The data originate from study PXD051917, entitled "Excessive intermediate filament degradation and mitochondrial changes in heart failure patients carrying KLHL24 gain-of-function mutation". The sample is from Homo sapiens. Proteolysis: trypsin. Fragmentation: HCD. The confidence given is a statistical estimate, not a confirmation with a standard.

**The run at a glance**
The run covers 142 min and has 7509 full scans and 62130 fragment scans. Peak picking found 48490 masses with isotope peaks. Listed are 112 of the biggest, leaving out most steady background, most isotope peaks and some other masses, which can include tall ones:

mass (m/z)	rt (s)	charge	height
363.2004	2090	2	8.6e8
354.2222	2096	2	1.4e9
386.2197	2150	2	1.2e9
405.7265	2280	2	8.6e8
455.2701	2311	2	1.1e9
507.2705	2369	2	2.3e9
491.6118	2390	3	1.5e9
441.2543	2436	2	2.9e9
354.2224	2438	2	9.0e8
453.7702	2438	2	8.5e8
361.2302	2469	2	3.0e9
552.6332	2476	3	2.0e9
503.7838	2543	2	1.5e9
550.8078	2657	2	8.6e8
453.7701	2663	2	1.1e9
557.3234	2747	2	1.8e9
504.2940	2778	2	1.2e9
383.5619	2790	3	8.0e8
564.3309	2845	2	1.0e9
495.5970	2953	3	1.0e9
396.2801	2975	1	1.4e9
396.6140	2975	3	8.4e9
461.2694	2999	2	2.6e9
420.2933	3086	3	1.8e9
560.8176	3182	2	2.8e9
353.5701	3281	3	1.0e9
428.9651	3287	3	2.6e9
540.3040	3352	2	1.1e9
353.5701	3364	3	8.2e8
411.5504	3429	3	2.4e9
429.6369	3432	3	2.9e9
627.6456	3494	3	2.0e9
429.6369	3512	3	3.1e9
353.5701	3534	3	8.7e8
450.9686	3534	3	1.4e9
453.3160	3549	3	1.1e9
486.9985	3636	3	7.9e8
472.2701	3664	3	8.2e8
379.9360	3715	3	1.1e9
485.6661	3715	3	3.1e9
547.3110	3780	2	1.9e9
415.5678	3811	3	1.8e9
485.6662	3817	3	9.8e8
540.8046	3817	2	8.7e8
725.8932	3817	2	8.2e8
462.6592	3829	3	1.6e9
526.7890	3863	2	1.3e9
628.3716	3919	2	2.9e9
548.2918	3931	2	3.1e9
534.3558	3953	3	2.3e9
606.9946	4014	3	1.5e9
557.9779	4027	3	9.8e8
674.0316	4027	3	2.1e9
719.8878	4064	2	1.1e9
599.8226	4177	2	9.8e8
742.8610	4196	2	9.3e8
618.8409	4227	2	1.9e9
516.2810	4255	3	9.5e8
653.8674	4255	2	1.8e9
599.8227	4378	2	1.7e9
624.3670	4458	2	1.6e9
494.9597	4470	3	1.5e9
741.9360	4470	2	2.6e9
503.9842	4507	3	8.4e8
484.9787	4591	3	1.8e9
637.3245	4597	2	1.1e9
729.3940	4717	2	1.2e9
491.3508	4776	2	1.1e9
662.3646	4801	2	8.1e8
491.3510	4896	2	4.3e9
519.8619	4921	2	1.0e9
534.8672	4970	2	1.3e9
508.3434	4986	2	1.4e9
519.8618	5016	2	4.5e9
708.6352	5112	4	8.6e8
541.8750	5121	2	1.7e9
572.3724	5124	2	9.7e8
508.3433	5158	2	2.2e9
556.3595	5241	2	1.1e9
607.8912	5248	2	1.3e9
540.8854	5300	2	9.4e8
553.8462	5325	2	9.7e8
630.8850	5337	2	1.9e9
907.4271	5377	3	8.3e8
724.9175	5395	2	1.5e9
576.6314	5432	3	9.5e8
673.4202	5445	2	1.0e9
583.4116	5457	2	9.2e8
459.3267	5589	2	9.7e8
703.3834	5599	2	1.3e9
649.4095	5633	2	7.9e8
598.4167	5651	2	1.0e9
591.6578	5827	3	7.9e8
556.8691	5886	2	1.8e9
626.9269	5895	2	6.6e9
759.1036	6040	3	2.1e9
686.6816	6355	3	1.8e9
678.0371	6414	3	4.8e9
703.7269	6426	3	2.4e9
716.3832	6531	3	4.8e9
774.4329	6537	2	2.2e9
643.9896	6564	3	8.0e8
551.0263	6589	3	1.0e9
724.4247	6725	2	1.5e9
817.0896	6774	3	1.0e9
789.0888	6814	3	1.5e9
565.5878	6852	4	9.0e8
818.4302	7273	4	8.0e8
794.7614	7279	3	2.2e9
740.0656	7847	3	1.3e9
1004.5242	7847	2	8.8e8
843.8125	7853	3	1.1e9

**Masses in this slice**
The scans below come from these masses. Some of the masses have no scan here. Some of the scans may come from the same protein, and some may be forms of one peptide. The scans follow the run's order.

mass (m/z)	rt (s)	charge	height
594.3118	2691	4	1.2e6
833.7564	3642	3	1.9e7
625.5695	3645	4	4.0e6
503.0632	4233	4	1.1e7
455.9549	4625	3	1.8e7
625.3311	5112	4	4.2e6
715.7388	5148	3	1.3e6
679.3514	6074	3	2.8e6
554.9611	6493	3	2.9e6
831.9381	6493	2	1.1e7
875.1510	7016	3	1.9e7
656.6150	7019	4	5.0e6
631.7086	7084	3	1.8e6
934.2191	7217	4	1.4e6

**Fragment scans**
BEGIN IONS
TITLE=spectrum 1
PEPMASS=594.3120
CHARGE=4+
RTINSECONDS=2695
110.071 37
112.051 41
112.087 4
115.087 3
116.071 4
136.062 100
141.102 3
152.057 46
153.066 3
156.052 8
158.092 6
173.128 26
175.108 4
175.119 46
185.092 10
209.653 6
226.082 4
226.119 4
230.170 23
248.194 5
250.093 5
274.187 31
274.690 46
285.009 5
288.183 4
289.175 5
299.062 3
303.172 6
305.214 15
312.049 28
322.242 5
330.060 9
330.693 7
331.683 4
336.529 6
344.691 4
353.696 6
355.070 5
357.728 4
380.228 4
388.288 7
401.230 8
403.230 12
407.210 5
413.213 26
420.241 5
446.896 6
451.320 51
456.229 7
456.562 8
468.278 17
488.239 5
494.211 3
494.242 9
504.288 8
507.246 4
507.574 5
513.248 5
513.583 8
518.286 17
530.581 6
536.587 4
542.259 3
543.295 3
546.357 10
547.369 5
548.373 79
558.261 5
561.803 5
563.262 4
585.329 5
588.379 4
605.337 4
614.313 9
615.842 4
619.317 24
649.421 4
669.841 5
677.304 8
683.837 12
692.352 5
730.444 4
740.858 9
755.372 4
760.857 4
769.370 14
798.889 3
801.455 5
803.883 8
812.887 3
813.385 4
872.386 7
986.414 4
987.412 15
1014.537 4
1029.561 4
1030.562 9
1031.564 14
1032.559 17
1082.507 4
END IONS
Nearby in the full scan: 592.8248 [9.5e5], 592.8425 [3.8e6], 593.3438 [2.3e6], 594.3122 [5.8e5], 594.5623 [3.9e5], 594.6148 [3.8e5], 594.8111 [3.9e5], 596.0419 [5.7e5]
Putative peptide: (+304.21)-NRPEPHSDENGSTTPK(+304.21)
Probability: 0.99
Peaks accounted for:
| m/z | ion |
|---|---|
| 110.071 | Imm-H |
| 112.087 | Imm-R-NH3 |
| 274.690 | y2^2 |
| 288.183 | b2^2 |
| 305.214 | tag ion |
| 401.230 | b4^2 |
| 413.213 | b8^3 |
| 451.320 | y1 |
| 456.229 | b9^3 |
| 456.562 | b9^3+i |
| 494.242 | b10^3 |
| 513.248 | b11^3 |
| 513.583 | b11^3+i |
| 518.286 | b6^2 |
| 542.259 | b12^3 |
| 547.369 | a2 |
| 548.373 | y2 |
| 561.803 | b7^2 |
| 619.317 | b8^2 |
| 649.421 | y3 |
| 683.837 | b9^2 |
| 740.858 | b10^2 |
| 760.857 | b11-NH3^2 |
| 769.370 | b11^2 |
| 801.455 | b4 |
| 803.883 | b12-H2O^2 |
| 812.887 | b12^2 |
| 813.385 | b12^2+i |

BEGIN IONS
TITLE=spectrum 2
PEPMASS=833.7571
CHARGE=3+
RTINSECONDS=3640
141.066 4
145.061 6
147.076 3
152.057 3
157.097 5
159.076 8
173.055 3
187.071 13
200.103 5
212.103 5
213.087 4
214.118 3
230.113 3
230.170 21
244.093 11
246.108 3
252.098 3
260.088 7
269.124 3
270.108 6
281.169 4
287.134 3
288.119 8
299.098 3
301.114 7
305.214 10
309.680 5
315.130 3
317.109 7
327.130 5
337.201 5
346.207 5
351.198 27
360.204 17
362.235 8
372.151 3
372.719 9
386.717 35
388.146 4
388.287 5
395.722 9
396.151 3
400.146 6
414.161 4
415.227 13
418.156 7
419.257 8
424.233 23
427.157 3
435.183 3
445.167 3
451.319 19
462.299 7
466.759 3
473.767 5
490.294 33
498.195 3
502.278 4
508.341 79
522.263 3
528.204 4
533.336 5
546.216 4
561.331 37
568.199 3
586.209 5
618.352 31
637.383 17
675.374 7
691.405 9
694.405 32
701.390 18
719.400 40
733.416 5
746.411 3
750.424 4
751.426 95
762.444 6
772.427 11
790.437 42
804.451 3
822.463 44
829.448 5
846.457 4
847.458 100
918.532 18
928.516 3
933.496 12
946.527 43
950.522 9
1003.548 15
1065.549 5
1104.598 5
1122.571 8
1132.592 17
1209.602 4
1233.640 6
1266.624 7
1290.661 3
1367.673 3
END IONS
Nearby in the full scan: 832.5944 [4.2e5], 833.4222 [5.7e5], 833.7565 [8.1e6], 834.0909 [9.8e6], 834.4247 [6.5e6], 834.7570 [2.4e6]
Putative peptide: (+304.21)-GGAAGTAGVGETGSGDQAGGEGK(+304.21)
Probability: 0.99
Peaks accounted for:
| m/z | ion |
|---|---|
| 141.066 | int GT-H2O |
| 145.061 | int GS |
| 157.097 | int GV |
| 159.076 | int GT |
| 173.055 | int GD |
| 187.071 | int GE |
| 200.103 | int QA |
| 212.103 | int AGT-H2O |
| 214.118 | int GVG |
| 230.113 | int AGT |
| 244.093 | int DQ |
| 246.108 | int TGS |
| 260.088 | int SGD |
| 270.108 | int GET-H2O |
| 287.134 | int GTAG |
| 288.119 | int GET |
| 301.114 | int GDQ |
| 305.214 | tag ion |
| 315.130 | int DQA |
| 317.109 | int GSGD |
| 362.235 | b1 |
| 372.151 | int GDQA |
| 388.146 | int SGDQ |
| 419.257 | b2 |
| 451.319 | y1 |
| 462.299 | a3 |
| 466.759 | y7-H2O^2 |
| 490.294 | b3 |
| 508.341 | y2 |
| 533.336 | a4 |
| 561.331 | b4 |
| 618.352 | b5 |
| 637.383 | y3 |
| 691.405 | a6 |
| 694.405 | y4 |
| 701.390 | b6-H2O |
| 719.400 | b6 |
| 733.416 | y5-H2O |
| 751.426 | y5 |
| 762.444 | a7 |
| 772.427 | b7-H2O |
| 790.437 | b7 |
| 804.451 | y6-H2O |
| 822.463 | y6 |
| 829.448 | b8-H2O |
| 847.458 | b8 |
| 918.532 | a9 |
| 928.516 | b9-H2O |
| 933.496 | y7-NH3 |
| 946.527 | b9 |
| 950.522 | y7 |
| 1003.548 | b10 |
| 1065.549 | y8 |
| 1104.598 | a11 |
| 1122.571 | y9 |
| 1132.592 | b11 |
| 1209.602 | y10 |
| 1233.640 | b12 |
| 1266.624 | y11 |
| 1290.661 | b13 |
| 1367.673 | y12 |

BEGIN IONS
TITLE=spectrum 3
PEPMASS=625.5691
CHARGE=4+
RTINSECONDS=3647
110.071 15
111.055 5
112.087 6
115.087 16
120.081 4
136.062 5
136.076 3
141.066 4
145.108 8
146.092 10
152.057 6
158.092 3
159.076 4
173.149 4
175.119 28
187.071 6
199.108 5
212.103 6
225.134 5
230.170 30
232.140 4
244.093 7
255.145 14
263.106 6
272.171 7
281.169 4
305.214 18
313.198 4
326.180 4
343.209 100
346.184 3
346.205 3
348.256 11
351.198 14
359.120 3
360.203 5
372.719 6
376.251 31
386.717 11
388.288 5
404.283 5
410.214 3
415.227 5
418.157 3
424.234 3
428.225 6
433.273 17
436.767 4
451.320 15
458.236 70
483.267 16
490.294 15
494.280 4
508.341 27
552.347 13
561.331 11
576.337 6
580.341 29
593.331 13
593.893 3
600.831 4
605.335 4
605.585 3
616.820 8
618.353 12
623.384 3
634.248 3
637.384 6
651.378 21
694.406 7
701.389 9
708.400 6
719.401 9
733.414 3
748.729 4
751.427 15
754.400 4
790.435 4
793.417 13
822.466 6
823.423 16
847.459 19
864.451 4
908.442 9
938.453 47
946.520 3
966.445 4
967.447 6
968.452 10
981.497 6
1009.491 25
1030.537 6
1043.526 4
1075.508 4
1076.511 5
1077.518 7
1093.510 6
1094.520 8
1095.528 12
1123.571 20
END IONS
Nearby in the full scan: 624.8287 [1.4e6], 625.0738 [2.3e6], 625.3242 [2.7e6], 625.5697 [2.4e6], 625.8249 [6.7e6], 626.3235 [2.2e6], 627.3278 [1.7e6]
The same neutral mass as scan 2, at another charge and at about the same time. Shared peaks include that scan's b8, b9, y1, y2, y3, y4, y5 and y6.
Putative peptide: (+304.21)-GGAAGTAGVGETGSGDQAGGEGK(+304.21)
Probability: 0.99
Peaks accounted for:
| m/z | ion |
|---|---|
| 305.214 | tag ion |
| 451.320 | y1 |
| 490.294 | b3 |
| 508.341 | y2 |
| 561.331 | b4 |
| 618.353 | b5 |
| 637.384 | y3 |
| 694.406 | y4 |
| 701.389 | b6-H2O |
| 719.401 | b6 |
| 733.414 | y5-H2O |
| 751.427 | y5 |
| 790.435 | b7 |
| 822.466 | y6 |
| 847.459 | b8 |
| 946.520 | b9 |

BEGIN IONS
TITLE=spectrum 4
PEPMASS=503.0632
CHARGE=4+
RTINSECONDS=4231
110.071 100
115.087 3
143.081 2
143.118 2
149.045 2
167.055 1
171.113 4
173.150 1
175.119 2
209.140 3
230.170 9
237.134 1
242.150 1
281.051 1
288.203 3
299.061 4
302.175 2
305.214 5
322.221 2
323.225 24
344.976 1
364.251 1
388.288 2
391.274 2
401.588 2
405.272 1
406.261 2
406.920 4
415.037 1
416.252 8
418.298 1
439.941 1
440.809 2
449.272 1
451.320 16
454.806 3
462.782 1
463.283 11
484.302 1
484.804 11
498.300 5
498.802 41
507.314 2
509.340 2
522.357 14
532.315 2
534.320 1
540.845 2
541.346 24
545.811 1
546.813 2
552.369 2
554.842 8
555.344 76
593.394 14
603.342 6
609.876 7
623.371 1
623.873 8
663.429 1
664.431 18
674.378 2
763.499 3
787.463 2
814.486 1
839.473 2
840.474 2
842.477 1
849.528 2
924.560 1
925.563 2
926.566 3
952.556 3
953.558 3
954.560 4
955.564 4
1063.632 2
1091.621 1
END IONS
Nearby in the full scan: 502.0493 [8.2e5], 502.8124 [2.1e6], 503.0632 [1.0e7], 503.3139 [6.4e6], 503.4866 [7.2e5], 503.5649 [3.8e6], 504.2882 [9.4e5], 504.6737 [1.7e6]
Putative peptide: not identified

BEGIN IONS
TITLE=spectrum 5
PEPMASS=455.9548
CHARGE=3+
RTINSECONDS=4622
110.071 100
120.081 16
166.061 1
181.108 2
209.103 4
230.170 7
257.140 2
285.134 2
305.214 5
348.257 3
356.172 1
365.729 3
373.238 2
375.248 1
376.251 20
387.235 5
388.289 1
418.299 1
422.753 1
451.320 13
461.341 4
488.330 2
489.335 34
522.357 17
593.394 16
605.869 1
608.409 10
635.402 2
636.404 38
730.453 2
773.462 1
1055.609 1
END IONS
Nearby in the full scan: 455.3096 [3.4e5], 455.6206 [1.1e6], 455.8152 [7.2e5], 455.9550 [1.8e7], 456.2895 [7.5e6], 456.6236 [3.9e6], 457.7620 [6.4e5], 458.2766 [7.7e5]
Putative peptide: (+304.21)-ALFHAAK(+304.21)
Probability: 0.99
Peaks accounted for:
| m/z | ion |
|---|---|
| 110.071 | Imm-H |
| 120.081 | Imm-F |
| 181.108 | int HA-CO |
| 209.103 | int HA |
| 257.140 | int FH-CO |
| 285.134 | int FH |
| 305.214 | tag ion |
| 348.257 | a1 |
| 356.172 | int FHA |
| 365.729 | y4^2 |
| 376.251 | b1 |
| 387.235 | b4^2 |
| 422.753 | b5^2 |
| 451.320 | y1 |
| 461.341 | a2 |
| 489.335 | b2 |
| 522.357 | y2 |
| 593.394 | y3 |
| 608.409 | a3 |
| 636.404 | b3 |
| 730.453 | y4 |
| 773.462 | b4 |

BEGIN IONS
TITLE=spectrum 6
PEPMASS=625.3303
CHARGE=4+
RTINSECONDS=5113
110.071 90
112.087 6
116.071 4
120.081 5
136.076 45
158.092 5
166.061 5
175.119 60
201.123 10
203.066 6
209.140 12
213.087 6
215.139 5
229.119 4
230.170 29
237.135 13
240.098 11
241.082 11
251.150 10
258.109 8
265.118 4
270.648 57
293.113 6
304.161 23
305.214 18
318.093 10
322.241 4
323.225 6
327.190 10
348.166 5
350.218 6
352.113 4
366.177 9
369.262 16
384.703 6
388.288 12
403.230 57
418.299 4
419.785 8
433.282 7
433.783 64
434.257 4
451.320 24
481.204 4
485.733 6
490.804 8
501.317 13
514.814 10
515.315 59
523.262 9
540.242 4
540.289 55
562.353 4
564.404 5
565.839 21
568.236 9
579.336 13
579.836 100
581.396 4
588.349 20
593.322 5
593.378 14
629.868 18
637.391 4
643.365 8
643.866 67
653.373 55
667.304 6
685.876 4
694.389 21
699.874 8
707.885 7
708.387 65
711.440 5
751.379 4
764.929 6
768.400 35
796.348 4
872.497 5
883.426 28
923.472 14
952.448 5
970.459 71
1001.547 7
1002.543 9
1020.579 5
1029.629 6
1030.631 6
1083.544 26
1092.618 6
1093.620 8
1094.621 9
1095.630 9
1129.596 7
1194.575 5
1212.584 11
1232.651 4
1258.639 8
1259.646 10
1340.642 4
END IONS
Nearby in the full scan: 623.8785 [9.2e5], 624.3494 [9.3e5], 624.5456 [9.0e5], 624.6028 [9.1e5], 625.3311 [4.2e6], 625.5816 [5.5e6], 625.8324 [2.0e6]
Putative peptide: (+304.21)-K(+304.21)EYEQELSDDLHVER
Probability: 0.99
Peaks accounted for:
| m/z | ion |
|---|---|
| 110.071 | Imm-H |
| 112.087 | Imm-R-NH3 |
| 136.076 | Imm-Y |
| 158.092 | y1-NH3 |
| 175.119 | y1 |
| 201.123 | int LS |
| 203.066 | int SD |
| 209.140 | int HV-CO |
| 229.119 | int DL |
| 237.135 | int HV |
| 240.098 | int EQ-H2O |
| 251.150 | int LH |
| 258.109 | int EQ |
| 265.118 | int EY-CO |
| 270.648 | y4^2 |
| 293.113 | int EY |
| 304.161 | y2 |
| 305.214 | tag ion |
| 318.093 | int SDD |
| 327.190 | y5^2 |
| 350.218 | int LHV |
| 366.177 | int DLH |
| 369.262 | b1^2 |
| 384.703 | y6^2 |
| 403.230 | y3 |
| 433.783 | b2^2 |
| 481.204 | int DDLH |
| 485.733 | y8^2 |
| 515.315 | b3^2 |
| 523.262 | y4-NH3 |
| 540.289 | y4 |
| 579.836 | b4^2 |
| 643.866 | b5^2 |
| 653.373 | y5 |
| 699.874 | b6-NH3^2 |
| 708.387 | b6^2 |
| 751.379 | y6-NH3 |
| 764.929 | b7^2 |
| 768.400 | y6 |
| 883.426 | y7 |
| 923.472 | b10^2 |
| 952.448 | y8-H2O |
| 970.459 | y8 |
| 1029.629 | b3 |
| 1030.631 | b3+i |
| 1083.544 | y9 |
| 1194.575 | y10-H2O |
| 1212.584 | y10 |
| 1340.642 | y11 |

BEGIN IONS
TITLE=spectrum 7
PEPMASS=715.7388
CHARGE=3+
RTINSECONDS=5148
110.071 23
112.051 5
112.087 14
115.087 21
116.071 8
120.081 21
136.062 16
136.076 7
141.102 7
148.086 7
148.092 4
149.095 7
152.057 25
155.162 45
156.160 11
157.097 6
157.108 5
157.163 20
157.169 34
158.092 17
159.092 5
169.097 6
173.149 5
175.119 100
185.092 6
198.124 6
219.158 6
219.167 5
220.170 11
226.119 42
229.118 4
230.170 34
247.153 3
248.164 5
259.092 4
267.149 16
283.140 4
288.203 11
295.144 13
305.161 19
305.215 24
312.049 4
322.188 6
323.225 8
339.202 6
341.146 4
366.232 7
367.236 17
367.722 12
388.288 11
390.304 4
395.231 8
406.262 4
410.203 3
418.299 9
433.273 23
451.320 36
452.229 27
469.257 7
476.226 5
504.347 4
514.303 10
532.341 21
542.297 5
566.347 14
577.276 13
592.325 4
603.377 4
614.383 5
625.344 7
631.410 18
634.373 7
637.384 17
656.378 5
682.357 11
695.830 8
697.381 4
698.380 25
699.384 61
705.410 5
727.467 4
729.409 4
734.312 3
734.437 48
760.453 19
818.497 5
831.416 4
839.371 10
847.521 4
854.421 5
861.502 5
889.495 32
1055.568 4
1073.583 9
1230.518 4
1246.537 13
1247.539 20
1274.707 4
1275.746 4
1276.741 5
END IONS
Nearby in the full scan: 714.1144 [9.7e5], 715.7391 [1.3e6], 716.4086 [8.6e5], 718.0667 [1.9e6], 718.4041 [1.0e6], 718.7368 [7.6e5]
Putative peptide: (+304.21)-QVVEEPSPQLPADK(+304.21)
Probability: 0.99
Peaks accounted for:
| m/z | ion |
|---|---|
| 305.215 | tag ion |
| 339.202 | int PQL |
| 367.722 | y4^2 |
| 410.203 | int PSPQ |
| 433.273 | b1 |
| 451.320 | y1 |
| 504.347 | a2 |
| 532.341 | b2 |
| 566.347 | y2 |
| 614.383 | b3-NH3 |
| 631.410 | b3 |
| 637.384 | y3 |
| 734.437 | y4 |
| 760.453 | b4 |
| 847.521 | y5 |
| 861.502 | a5 |
| 889.495 | b5 |
| 1055.568 | b7-H2O |
| 1073.583 | b7 |

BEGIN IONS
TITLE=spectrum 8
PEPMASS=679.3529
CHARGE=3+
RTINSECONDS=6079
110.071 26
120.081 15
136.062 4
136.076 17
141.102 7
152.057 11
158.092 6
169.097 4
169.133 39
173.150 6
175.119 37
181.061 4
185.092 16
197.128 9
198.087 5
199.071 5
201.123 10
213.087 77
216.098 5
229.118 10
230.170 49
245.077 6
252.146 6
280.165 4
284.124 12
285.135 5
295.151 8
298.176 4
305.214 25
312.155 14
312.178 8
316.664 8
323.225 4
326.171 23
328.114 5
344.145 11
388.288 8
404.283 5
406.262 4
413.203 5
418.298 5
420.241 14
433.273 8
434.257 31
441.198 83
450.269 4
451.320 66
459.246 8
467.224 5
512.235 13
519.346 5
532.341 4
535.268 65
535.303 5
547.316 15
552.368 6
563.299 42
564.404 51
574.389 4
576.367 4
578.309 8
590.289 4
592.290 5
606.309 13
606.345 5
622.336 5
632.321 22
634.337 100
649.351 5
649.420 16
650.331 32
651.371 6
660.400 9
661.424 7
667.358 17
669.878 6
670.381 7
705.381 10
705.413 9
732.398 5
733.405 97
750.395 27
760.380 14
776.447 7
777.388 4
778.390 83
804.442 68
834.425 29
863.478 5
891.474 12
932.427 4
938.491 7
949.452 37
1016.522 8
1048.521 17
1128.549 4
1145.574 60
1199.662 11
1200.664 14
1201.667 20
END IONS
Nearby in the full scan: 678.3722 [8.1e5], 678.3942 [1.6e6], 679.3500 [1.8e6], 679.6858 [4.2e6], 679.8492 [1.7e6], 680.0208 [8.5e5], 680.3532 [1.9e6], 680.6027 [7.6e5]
Putative peptide: (+304.21)-EESQIPVDEVFFHR
Probability: 0.99
Peaks accounted for:
| m/z | ion |
|---|---|
| 110.071 | Imm-H |
| 120.081 | Imm-F |
| 158.092 | y1-NH3 |
| 175.119 | y1 |
| 295.151 | y2-NH3 |
| 305.214 | tag ion |
| 312.155 | int PVD |
| 312.178 | y2 |
| 344.145 | int VDE |
| 406.262 | a1 |
| 434.257 | b1 |
| 441.198 | int PVDE |
| 459.246 | y3 |
| 535.303 | a2 |
| 563.299 | b2 |
| 606.309 | y4 |
| 622.336 | a3 |
| 632.321 | b3-H2O |
| 650.331 | b3 |
| 705.381 | y5 |
| 750.395 | a4 |
| 760.380 | b4-H2O |
| 778.390 | b4 |
| 834.425 | y6 |
| 863.478 | a5 |
| 891.474 | b5 |
| 932.427 | y7-NH3 |
| 949.452 | y7 |
| 1048.521 | y8 |
| 1128.549 | y9-NH3 |
| 1145.574 | y9 |

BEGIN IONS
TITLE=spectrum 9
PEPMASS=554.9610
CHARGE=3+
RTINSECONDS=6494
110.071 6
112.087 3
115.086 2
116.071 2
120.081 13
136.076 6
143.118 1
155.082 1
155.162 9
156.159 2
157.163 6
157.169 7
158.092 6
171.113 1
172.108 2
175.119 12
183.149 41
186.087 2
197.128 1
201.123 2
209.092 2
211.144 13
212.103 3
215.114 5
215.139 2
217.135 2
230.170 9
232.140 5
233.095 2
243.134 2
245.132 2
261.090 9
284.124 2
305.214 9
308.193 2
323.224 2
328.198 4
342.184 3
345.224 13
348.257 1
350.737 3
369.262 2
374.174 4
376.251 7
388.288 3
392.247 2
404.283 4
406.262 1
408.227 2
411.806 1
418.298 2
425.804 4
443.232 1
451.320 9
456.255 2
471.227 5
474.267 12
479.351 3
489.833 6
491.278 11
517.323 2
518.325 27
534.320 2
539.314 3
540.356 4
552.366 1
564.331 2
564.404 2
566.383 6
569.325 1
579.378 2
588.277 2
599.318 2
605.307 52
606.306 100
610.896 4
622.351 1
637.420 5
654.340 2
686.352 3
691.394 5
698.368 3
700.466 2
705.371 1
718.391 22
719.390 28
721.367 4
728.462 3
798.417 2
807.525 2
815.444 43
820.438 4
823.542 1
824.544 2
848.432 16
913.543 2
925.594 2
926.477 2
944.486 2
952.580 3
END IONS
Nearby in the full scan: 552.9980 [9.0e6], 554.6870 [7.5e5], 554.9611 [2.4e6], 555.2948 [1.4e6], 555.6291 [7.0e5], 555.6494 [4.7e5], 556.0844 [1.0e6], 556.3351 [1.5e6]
Putative peptide: (+304.21)-ADDLEPIMELGR
Probability: 0.99
Peaks accounted for:
| m/z | ion |
|---|---|
| 112.087 | Imm-R-NH3 |
| 143.118 | int LG-CO |
| 158.092 | y1-NH3 |
| 171.113 | int LG |
| 175.119 | y1 |
| 183.149 | int PI-CO |
| 211.144 | int PI |
| 215.114 | y2-NH3 |
| 215.139 | int LE-CO |
| 217.135 | int IM-CO |
| 232.140 | y2 |
| 233.095 | int ME-CO |
| 243.134 | int LE |
| 245.132 | int IM |
| 261.090 | int ME |
| 305.214 | tag ion |
| 328.198 | y3-NH3 |
| 342.184 | int PIM |
| 345.224 | y3 |
| 348.257 | a1 |
| 374.174 | int IME |
| 376.251 | b1 |
| 408.227 | y7^2 |
| 456.255 | y4-H2O |
| 471.227 | int EPIM |
| 474.267 | y4 |
| 491.278 | b2 |
| 588.277 | y5-NH3 |
| 605.307 | y5 |
| 606.306 | b3 |
| 691.394 | a4 |
| 718.391 | y6 |
| 719.390 | b4 |
| 798.417 | y7-NH3 |
| 815.444 | y7 |
| 820.438 | a5 |
| 848.432 | b5 |
| 926.477 | y8-H2O |
| 944.486 | y8 |

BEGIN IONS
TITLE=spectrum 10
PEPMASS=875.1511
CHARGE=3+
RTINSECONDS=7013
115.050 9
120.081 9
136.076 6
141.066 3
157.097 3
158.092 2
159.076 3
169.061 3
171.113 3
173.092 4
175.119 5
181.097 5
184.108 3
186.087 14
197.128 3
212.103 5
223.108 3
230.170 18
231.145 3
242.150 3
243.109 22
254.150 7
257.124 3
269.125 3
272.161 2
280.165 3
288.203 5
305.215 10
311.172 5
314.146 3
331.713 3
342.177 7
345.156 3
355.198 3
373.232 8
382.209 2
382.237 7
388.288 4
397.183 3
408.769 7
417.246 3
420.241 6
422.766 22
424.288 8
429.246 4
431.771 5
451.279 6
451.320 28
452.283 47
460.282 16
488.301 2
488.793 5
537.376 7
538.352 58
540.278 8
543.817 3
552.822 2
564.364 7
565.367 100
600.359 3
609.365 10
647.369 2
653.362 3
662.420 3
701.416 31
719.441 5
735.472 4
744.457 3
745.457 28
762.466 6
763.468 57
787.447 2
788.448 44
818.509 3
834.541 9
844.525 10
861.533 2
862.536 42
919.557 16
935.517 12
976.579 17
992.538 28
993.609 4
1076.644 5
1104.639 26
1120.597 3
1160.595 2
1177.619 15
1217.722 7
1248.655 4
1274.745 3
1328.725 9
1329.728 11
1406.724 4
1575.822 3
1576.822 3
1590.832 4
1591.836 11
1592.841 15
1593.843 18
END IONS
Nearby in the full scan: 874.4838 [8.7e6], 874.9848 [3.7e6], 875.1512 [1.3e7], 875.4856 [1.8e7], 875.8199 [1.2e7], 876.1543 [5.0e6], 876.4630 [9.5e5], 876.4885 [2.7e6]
Putative peptide: (+304.21)-FLPTVGGQLGTAGQGFSYSK(+304.21)
Probability: 0.99
Peaks accounted for:
| m/z | ion |
|---|---|
| 115.050 | int GG |
| 120.081 | Imm-F |
| 136.076 | Imm-Y |
| 141.066 | int GT-H2O |
| 157.097 | int VG |
| 158.092 | int GQ-CO |
| 159.076 | int GT |
| 171.113 | int LG |
| 173.092 | int TA |
| 186.087 | int GQ |
| 242.150 | int QL |
| 243.109 | int GGQ |
| 254.150 | int LGT-H2O |
| 257.124 | int AGQ |
| 272.161 | int LGT |
| 305.215 | tag ion |
| 314.146 | int AGQG |
| 342.177 | int VGGQ |
| 355.198 | int PTVG |
| 424.288 | a1 |
| 451.320 | y1 |
| 452.283 | b1 |
| 537.376 | a2 |
| 538.352 | y2 |
| 540.278 | int PTVGGQ |
| 565.367 | b2 |
| 662.420 | b3 |
| 701.416 | y3 |
| 735.472 | a4 |
| 745.457 | b4-H2O |
| 763.468 | b4 |
| 788.448 | y4 |
| 834.541 | a5 |
| 844.525 | b5-H2O |
| 862.536 | b5 |
| 919.557 | b6 |
| 935.517 | y5 |
| 976.579 | b7 |
| 992.538 | y6 |
| 1076.644 | a8 |
| 1104.639 | b8 |
| 1120.597 | y7 |
| 1160.595 | y8-NH3 |
| 1177.619 | y8 |
| 1217.722 | b9 |
| 1248.655 | y9 |
| 1274.745 | b10 |
| 1406.724 | y11 |

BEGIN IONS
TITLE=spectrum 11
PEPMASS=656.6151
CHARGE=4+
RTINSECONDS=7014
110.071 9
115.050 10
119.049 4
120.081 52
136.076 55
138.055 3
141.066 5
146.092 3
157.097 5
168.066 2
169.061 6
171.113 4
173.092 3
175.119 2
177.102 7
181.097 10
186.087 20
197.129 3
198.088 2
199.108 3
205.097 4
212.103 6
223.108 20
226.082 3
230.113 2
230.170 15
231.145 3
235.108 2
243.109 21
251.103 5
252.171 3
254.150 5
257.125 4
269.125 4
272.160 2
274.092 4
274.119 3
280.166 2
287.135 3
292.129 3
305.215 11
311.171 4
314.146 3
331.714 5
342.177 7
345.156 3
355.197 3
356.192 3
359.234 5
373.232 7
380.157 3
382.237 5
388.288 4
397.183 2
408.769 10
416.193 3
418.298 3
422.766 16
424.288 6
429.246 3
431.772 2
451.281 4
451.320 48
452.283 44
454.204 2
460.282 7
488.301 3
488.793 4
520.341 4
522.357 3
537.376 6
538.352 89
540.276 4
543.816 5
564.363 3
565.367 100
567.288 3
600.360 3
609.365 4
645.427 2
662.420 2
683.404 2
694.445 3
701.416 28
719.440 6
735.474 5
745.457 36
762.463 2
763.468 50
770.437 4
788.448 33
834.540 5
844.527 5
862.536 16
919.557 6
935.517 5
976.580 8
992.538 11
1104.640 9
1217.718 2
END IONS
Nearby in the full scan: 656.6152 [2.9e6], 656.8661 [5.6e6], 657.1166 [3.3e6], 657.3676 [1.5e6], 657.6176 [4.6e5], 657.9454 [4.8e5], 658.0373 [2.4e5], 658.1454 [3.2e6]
The same neutral mass as scan 10, at another charge and at about the same time. Recurring here: that scan's b8, b9, y1, y2, y3, y4, y5 and y6.
Putative peptide: (+304.21)-FLPTVGGQLGTAGQGFSYSK(+304.21)
Probability: 0.99
Peaks accounted for:
| m/z | ion |
|---|---|
| 115.050 | int GG |
| 120.081 | Imm-F |
| 136.076 | Imm-Y |
| 157.097 | int VG |
| 171.113 | int LG |
| 173.092 | int TA |
| 177.102 | int GF-CO |
| 181.097 | int PT-H2O |
| 186.087 | int GQ |
| 199.108 | int PT |
| 205.097 | int GF |
| 212.103 | int GTA-H2O |
| 223.108 | int SY-CO |
| 230.113 | int GTA |
| 235.108 | int FS |
| 243.109 | int GGQ |
| 251.103 | int SY |
| 254.150 | int LGT-H2O |
| 257.125 | int AGQ |
| 272.160 | int LGT |
| 274.119 | int GFS-H2O |
| 287.135 | int GTAG |
| 292.129 | int GFS |
| 305.215 | tag ion |
| 314.146 | int AGQG |
| 342.177 | int VGGQ |
| 355.197 | int PTVG |
| 356.192 | int GGQL |
| 424.288 | a1 |
| 451.320 | y1 |
| 452.283 | b1 |
| 520.341 | y2-H2O |
| 537.376 | a2 |
| 538.352 | y2 |
| 540.276 | int PTVGGQ |
| 565.367 | b2 |
| 662.420 | b3 |
| 683.404 | y3-H2O |
| 701.416 | y3 |
| 735.474 | a4 |
| 745.457 | b4-H2O |
| 763.468 | b4 |
| 770.437 | y4-H2O |
| 788.448 | y4 |
| 834.540 | a5 |
| 844.527 | b5-H2O |
| 862.536 | b5 |
| 919.557 | b6 |
| 935.517 | y5 |
| 976.580 | b7 |
| 992.538 | y6 |
| 1104.640 | b8 |
| 1217.718 | b9 |

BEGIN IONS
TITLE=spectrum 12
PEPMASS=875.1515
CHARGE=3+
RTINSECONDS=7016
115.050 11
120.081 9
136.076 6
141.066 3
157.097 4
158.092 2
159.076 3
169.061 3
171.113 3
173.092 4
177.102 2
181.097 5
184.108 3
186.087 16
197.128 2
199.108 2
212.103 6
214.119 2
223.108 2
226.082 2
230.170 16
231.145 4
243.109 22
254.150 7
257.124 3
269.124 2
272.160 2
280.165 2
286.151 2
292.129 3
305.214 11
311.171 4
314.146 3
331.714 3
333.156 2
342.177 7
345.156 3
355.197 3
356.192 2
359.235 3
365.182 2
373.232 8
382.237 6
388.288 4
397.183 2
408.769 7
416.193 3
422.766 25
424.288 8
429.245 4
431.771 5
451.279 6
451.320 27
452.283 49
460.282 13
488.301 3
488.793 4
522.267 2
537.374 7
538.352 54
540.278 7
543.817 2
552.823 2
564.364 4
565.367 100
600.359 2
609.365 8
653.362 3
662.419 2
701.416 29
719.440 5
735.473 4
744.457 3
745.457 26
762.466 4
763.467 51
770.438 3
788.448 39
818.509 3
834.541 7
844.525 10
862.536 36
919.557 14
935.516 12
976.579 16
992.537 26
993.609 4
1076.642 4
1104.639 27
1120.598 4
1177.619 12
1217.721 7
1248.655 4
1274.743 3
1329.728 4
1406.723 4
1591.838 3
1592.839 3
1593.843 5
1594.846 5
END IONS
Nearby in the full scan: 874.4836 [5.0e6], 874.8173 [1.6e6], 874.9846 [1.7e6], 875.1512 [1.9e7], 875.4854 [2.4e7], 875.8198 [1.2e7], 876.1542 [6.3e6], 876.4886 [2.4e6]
The same precursor as scan 10 and at about the same time. Shared peaks include that scan's y3, y4, y5, y6, y7, y8, y9 and y11.
Putative peptide: (+304.21)-FLPTVGGQLGTAGQGFSYSK(+304.21)
Probability: 0.99
Peaks accounted for:
| m/z | ion |
|---|---|
| 115.050 | int GG |
| 120.081 | Imm-F |
| 136.076 | Imm-Y |
| 141.066 | int GT-H2O |
| 157.097 | int VG |
| 158.092 | int GQ-CO |
| 159.076 | int GT |
| 171.113 | int LG |
| 173.092 | int TA |
| 181.097 | int PT-H2O |
| 186.087 | int GQ |
| 199.108 | int PT |
| 214.119 | int VGG |
| 243.109 | int GGQ |
| 254.150 | int LGT-H2O |
| 257.124 | int AGQ |
| 272.160 | int LGT |
| 292.129 | int GFS |
| 305.214 | tag ion |
| 314.146 | int AGQG |
| 333.156 | int QGF |
| 342.177 | int VGGQ |
| 355.197 | int PTVG |
| 356.192 | int GGQL |
| 424.288 | a1 |
| 451.320 | y1 |
| 452.283 | b1 |
| 537.374 | a2 |
| 538.352 | y2 |
| 540.278 | int PTVGGQ |
| 565.367 | b2 |
| 662.419 | b3 |
| 701.416 | y3 |
| 735.473 | a4 |
| 745.457 | b4-H2O |
| 763.467 | b4 |
| 770.438 | y4-H2O |
| 788.448 | y4 |
| 834.541 | a5 |
| 844.525 | b5-H2O |
| 862.536 | b5 |
| 919.557 | b6 |
| 935.516 | y5 |
| 976.579 | b7 |
| 992.537 | y6 |
| 1076.642 | a8 |
| 1104.639 | b8 |
| 1120.598 | y7 |
| 1177.619 | y8 |
| 1217.721 | b9 |
| 1248.655 | y9 |
| 1274.743 | b10 |
| 1406.723 | y11 |

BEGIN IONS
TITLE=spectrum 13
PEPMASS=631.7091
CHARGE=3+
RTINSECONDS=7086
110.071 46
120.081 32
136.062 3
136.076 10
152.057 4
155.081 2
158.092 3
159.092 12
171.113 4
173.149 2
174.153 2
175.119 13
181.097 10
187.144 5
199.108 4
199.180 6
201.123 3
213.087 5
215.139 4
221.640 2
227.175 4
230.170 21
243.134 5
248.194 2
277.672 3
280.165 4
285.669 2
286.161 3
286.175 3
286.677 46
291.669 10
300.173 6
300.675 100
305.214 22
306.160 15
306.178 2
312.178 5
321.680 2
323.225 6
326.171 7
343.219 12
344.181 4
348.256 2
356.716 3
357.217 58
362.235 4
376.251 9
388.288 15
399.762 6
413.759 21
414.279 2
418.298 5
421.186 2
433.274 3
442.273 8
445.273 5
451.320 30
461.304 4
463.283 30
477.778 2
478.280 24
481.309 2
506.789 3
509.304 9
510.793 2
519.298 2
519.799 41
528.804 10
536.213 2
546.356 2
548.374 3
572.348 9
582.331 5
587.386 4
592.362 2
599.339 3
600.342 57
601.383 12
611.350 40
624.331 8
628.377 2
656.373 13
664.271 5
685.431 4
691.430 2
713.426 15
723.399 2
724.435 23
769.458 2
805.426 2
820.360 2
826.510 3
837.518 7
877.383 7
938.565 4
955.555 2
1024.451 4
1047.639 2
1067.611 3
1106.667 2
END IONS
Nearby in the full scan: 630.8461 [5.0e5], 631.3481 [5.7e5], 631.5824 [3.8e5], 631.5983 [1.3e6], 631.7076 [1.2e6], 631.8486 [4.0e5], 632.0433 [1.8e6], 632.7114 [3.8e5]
Putative peptide: (+304.21)-ASHLLETLLC(+57.02)K(+304.21)
Probability: 0.99
Peaks accounted for:
| m/z | ion |
|---|---|
| 110.071 | Imm-H |
| 187.144 | int TL-CO |
| 199.180 | int LL-CO |
| 215.139 | int TL |
| 227.175 | int LL |
| 243.134 | int LE |
| 291.669 | b3-H2O^2 |
| 300.675 | b3^2 |
| 305.214 | tag ion |
| 306.178 | y2^2 |
| 326.171 | int LET-H2O |
| 344.181 | int LET |
| 348.256 | a1 |
| 357.217 | b4^2 |
| 376.251 | b1 |
| 413.759 | b5^2 |
| 445.273 | b2-H2O |
| 451.320 | y1 |
| 463.283 | b2 |
| 478.280 | b6^2 |
| 519.799 | b7-H2O^2 |
| 528.804 | b7^2 |
| 572.348 | a3 |
| 582.331 | b3-H2O |
| 600.342 | b3 |
| 611.350 | y2 |
| 685.431 | a4 |
| 713.426 | b4 |
| 724.435 | y3 |
| 826.510 | b5 |
| 837.518 | y4 |
| 938.565 | y5 |
| 955.555 | b6 |
| 1067.611 | y6 |

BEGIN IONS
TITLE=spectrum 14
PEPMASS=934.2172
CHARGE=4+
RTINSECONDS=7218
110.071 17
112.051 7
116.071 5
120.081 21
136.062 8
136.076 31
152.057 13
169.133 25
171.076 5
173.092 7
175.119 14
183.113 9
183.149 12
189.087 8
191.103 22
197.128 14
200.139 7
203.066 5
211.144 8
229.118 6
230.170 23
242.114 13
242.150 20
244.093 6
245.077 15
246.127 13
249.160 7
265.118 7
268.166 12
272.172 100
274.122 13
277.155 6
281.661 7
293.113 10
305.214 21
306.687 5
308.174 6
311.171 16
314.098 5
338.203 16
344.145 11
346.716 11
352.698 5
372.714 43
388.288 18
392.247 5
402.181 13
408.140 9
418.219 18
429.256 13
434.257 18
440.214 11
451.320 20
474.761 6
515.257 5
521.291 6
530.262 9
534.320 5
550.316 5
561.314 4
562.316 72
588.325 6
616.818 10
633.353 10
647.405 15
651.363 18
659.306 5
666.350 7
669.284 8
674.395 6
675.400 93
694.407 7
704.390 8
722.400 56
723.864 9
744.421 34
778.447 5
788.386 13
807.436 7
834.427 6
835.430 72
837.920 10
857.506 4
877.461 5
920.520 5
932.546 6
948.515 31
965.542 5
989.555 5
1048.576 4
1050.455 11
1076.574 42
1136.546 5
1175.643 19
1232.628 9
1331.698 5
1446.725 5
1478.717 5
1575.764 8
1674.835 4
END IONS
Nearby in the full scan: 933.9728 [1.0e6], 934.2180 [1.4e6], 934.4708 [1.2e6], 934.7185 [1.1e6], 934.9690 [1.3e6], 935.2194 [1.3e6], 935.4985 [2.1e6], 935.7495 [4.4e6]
Putative peptide: (+304.21)-EQIC(+57.02)LQVPVNENDMK(+304.21)VDEVLYEDSSTA
Probability: 0.90
Peaks accounted for:
| m/z | ion |
|---|---|
| 136.076 | Imm-Y |
| 173.092 | y2-H2O |
| 191.103 | y2 |
| 305.214 | tag ion |
| 311.171 | int PVN |
| 344.145 | int VDE |
| 402.181 | int QIC(+57.02) |
| 408.140 | int YED |
| 434.257 | b1 |
| 440.214 | int PVNE |
| 534.320 | a2 |
| 562.316 | b2 |
| 647.405 | a3 |
| 669.284 | int PVNEND |
| 675.400 | b3 |
| 778.447 | int DMK(+304.21)V |
| 807.436 | a4 |
| 835.430 | b4 |
| 920.520 | a5 |
| 948.515 | b5 |
| 1048.576 | a6 |
| 1076.574 | b6 |
| 1175.643 | b7 |
Probably co-isolated: (+304.21)-SGTTAPLGFDEMEVEIQTVK(+304.21)TEEDQDPR, charge 4, m/z 933.47; its peaks: y1 175.119, y2 272.172, y4 515.257, b3 550.316, b4 651.363, b5 722.400, b8 989.555

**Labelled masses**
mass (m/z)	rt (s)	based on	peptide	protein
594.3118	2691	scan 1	(+304.21)-NRPEPHSDENGSTTPK(+304.21)	CEBPZ
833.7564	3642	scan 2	(+304.21)-GGAAGTAGVGETGSGDQAGGEGK(+304.21)	MYOZ1
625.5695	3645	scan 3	(+304.21)-GGAAGTAGVGETGSGDQAGGEGK(+304.21)	MYOZ1
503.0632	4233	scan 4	no label	-
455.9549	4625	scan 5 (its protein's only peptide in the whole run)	(+304.21)-ALFHAAK(+304.21)	NAPG (rests on one peptide)
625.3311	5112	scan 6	(+304.21)-K(+304.21)EYEQELSDDLHVER	MRPL55
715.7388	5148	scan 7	(+304.21)-QVVEEPSPQLPADK(+304.21)	MAP2K6
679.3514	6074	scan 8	(+304.21)-EESQIPVDEVFFHR	CEBPZ
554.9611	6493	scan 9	(+304.21)-ADDLEPIMELGR	MAP2K6
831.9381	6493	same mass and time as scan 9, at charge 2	(+304.21)-ADDLEPIMELGR	MAP2K6
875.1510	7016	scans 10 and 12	(+304.21)-FLPTVGGQLGTAGQGFSYSK(+304.21)	MYOZ1
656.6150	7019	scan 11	(+304.21)-FLPTVGGQLGTAGQGFSYSK(+304.21)	MYOZ1
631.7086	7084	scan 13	(+304.21)-ASHLLETLLC(+57.02)K(+304.21)	CEBPZ
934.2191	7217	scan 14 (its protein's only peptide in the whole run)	(+304.21)-EQIC(+57.02)LQVPVNENDMK(+304.21)VDEVLYEDSSTA	MTHFS (rests on one peptide)

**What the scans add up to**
- Scans 1, 8 and 13: 3 peptides of CCAAT/enhancer-binding protein zeta (CEBPZ, Q03701). These scans cover residues 143-158, 402-412 and 803-816 of its 1054 residues.
- Scans 2, 3, 10, 11 and 12: 2 peptides of Myozenin-1 (MYOZ1, Q9NP98). These scans cover residues 90-109 and 154-176 of its 299 residues.
- Scans 7 and 9: 2 peptides of Dual specificity mitogen-activated protein kinase kinase 6 (MAP2K6, P52564). These scans cover residues 50-61 and 269-282 of its 334 residues.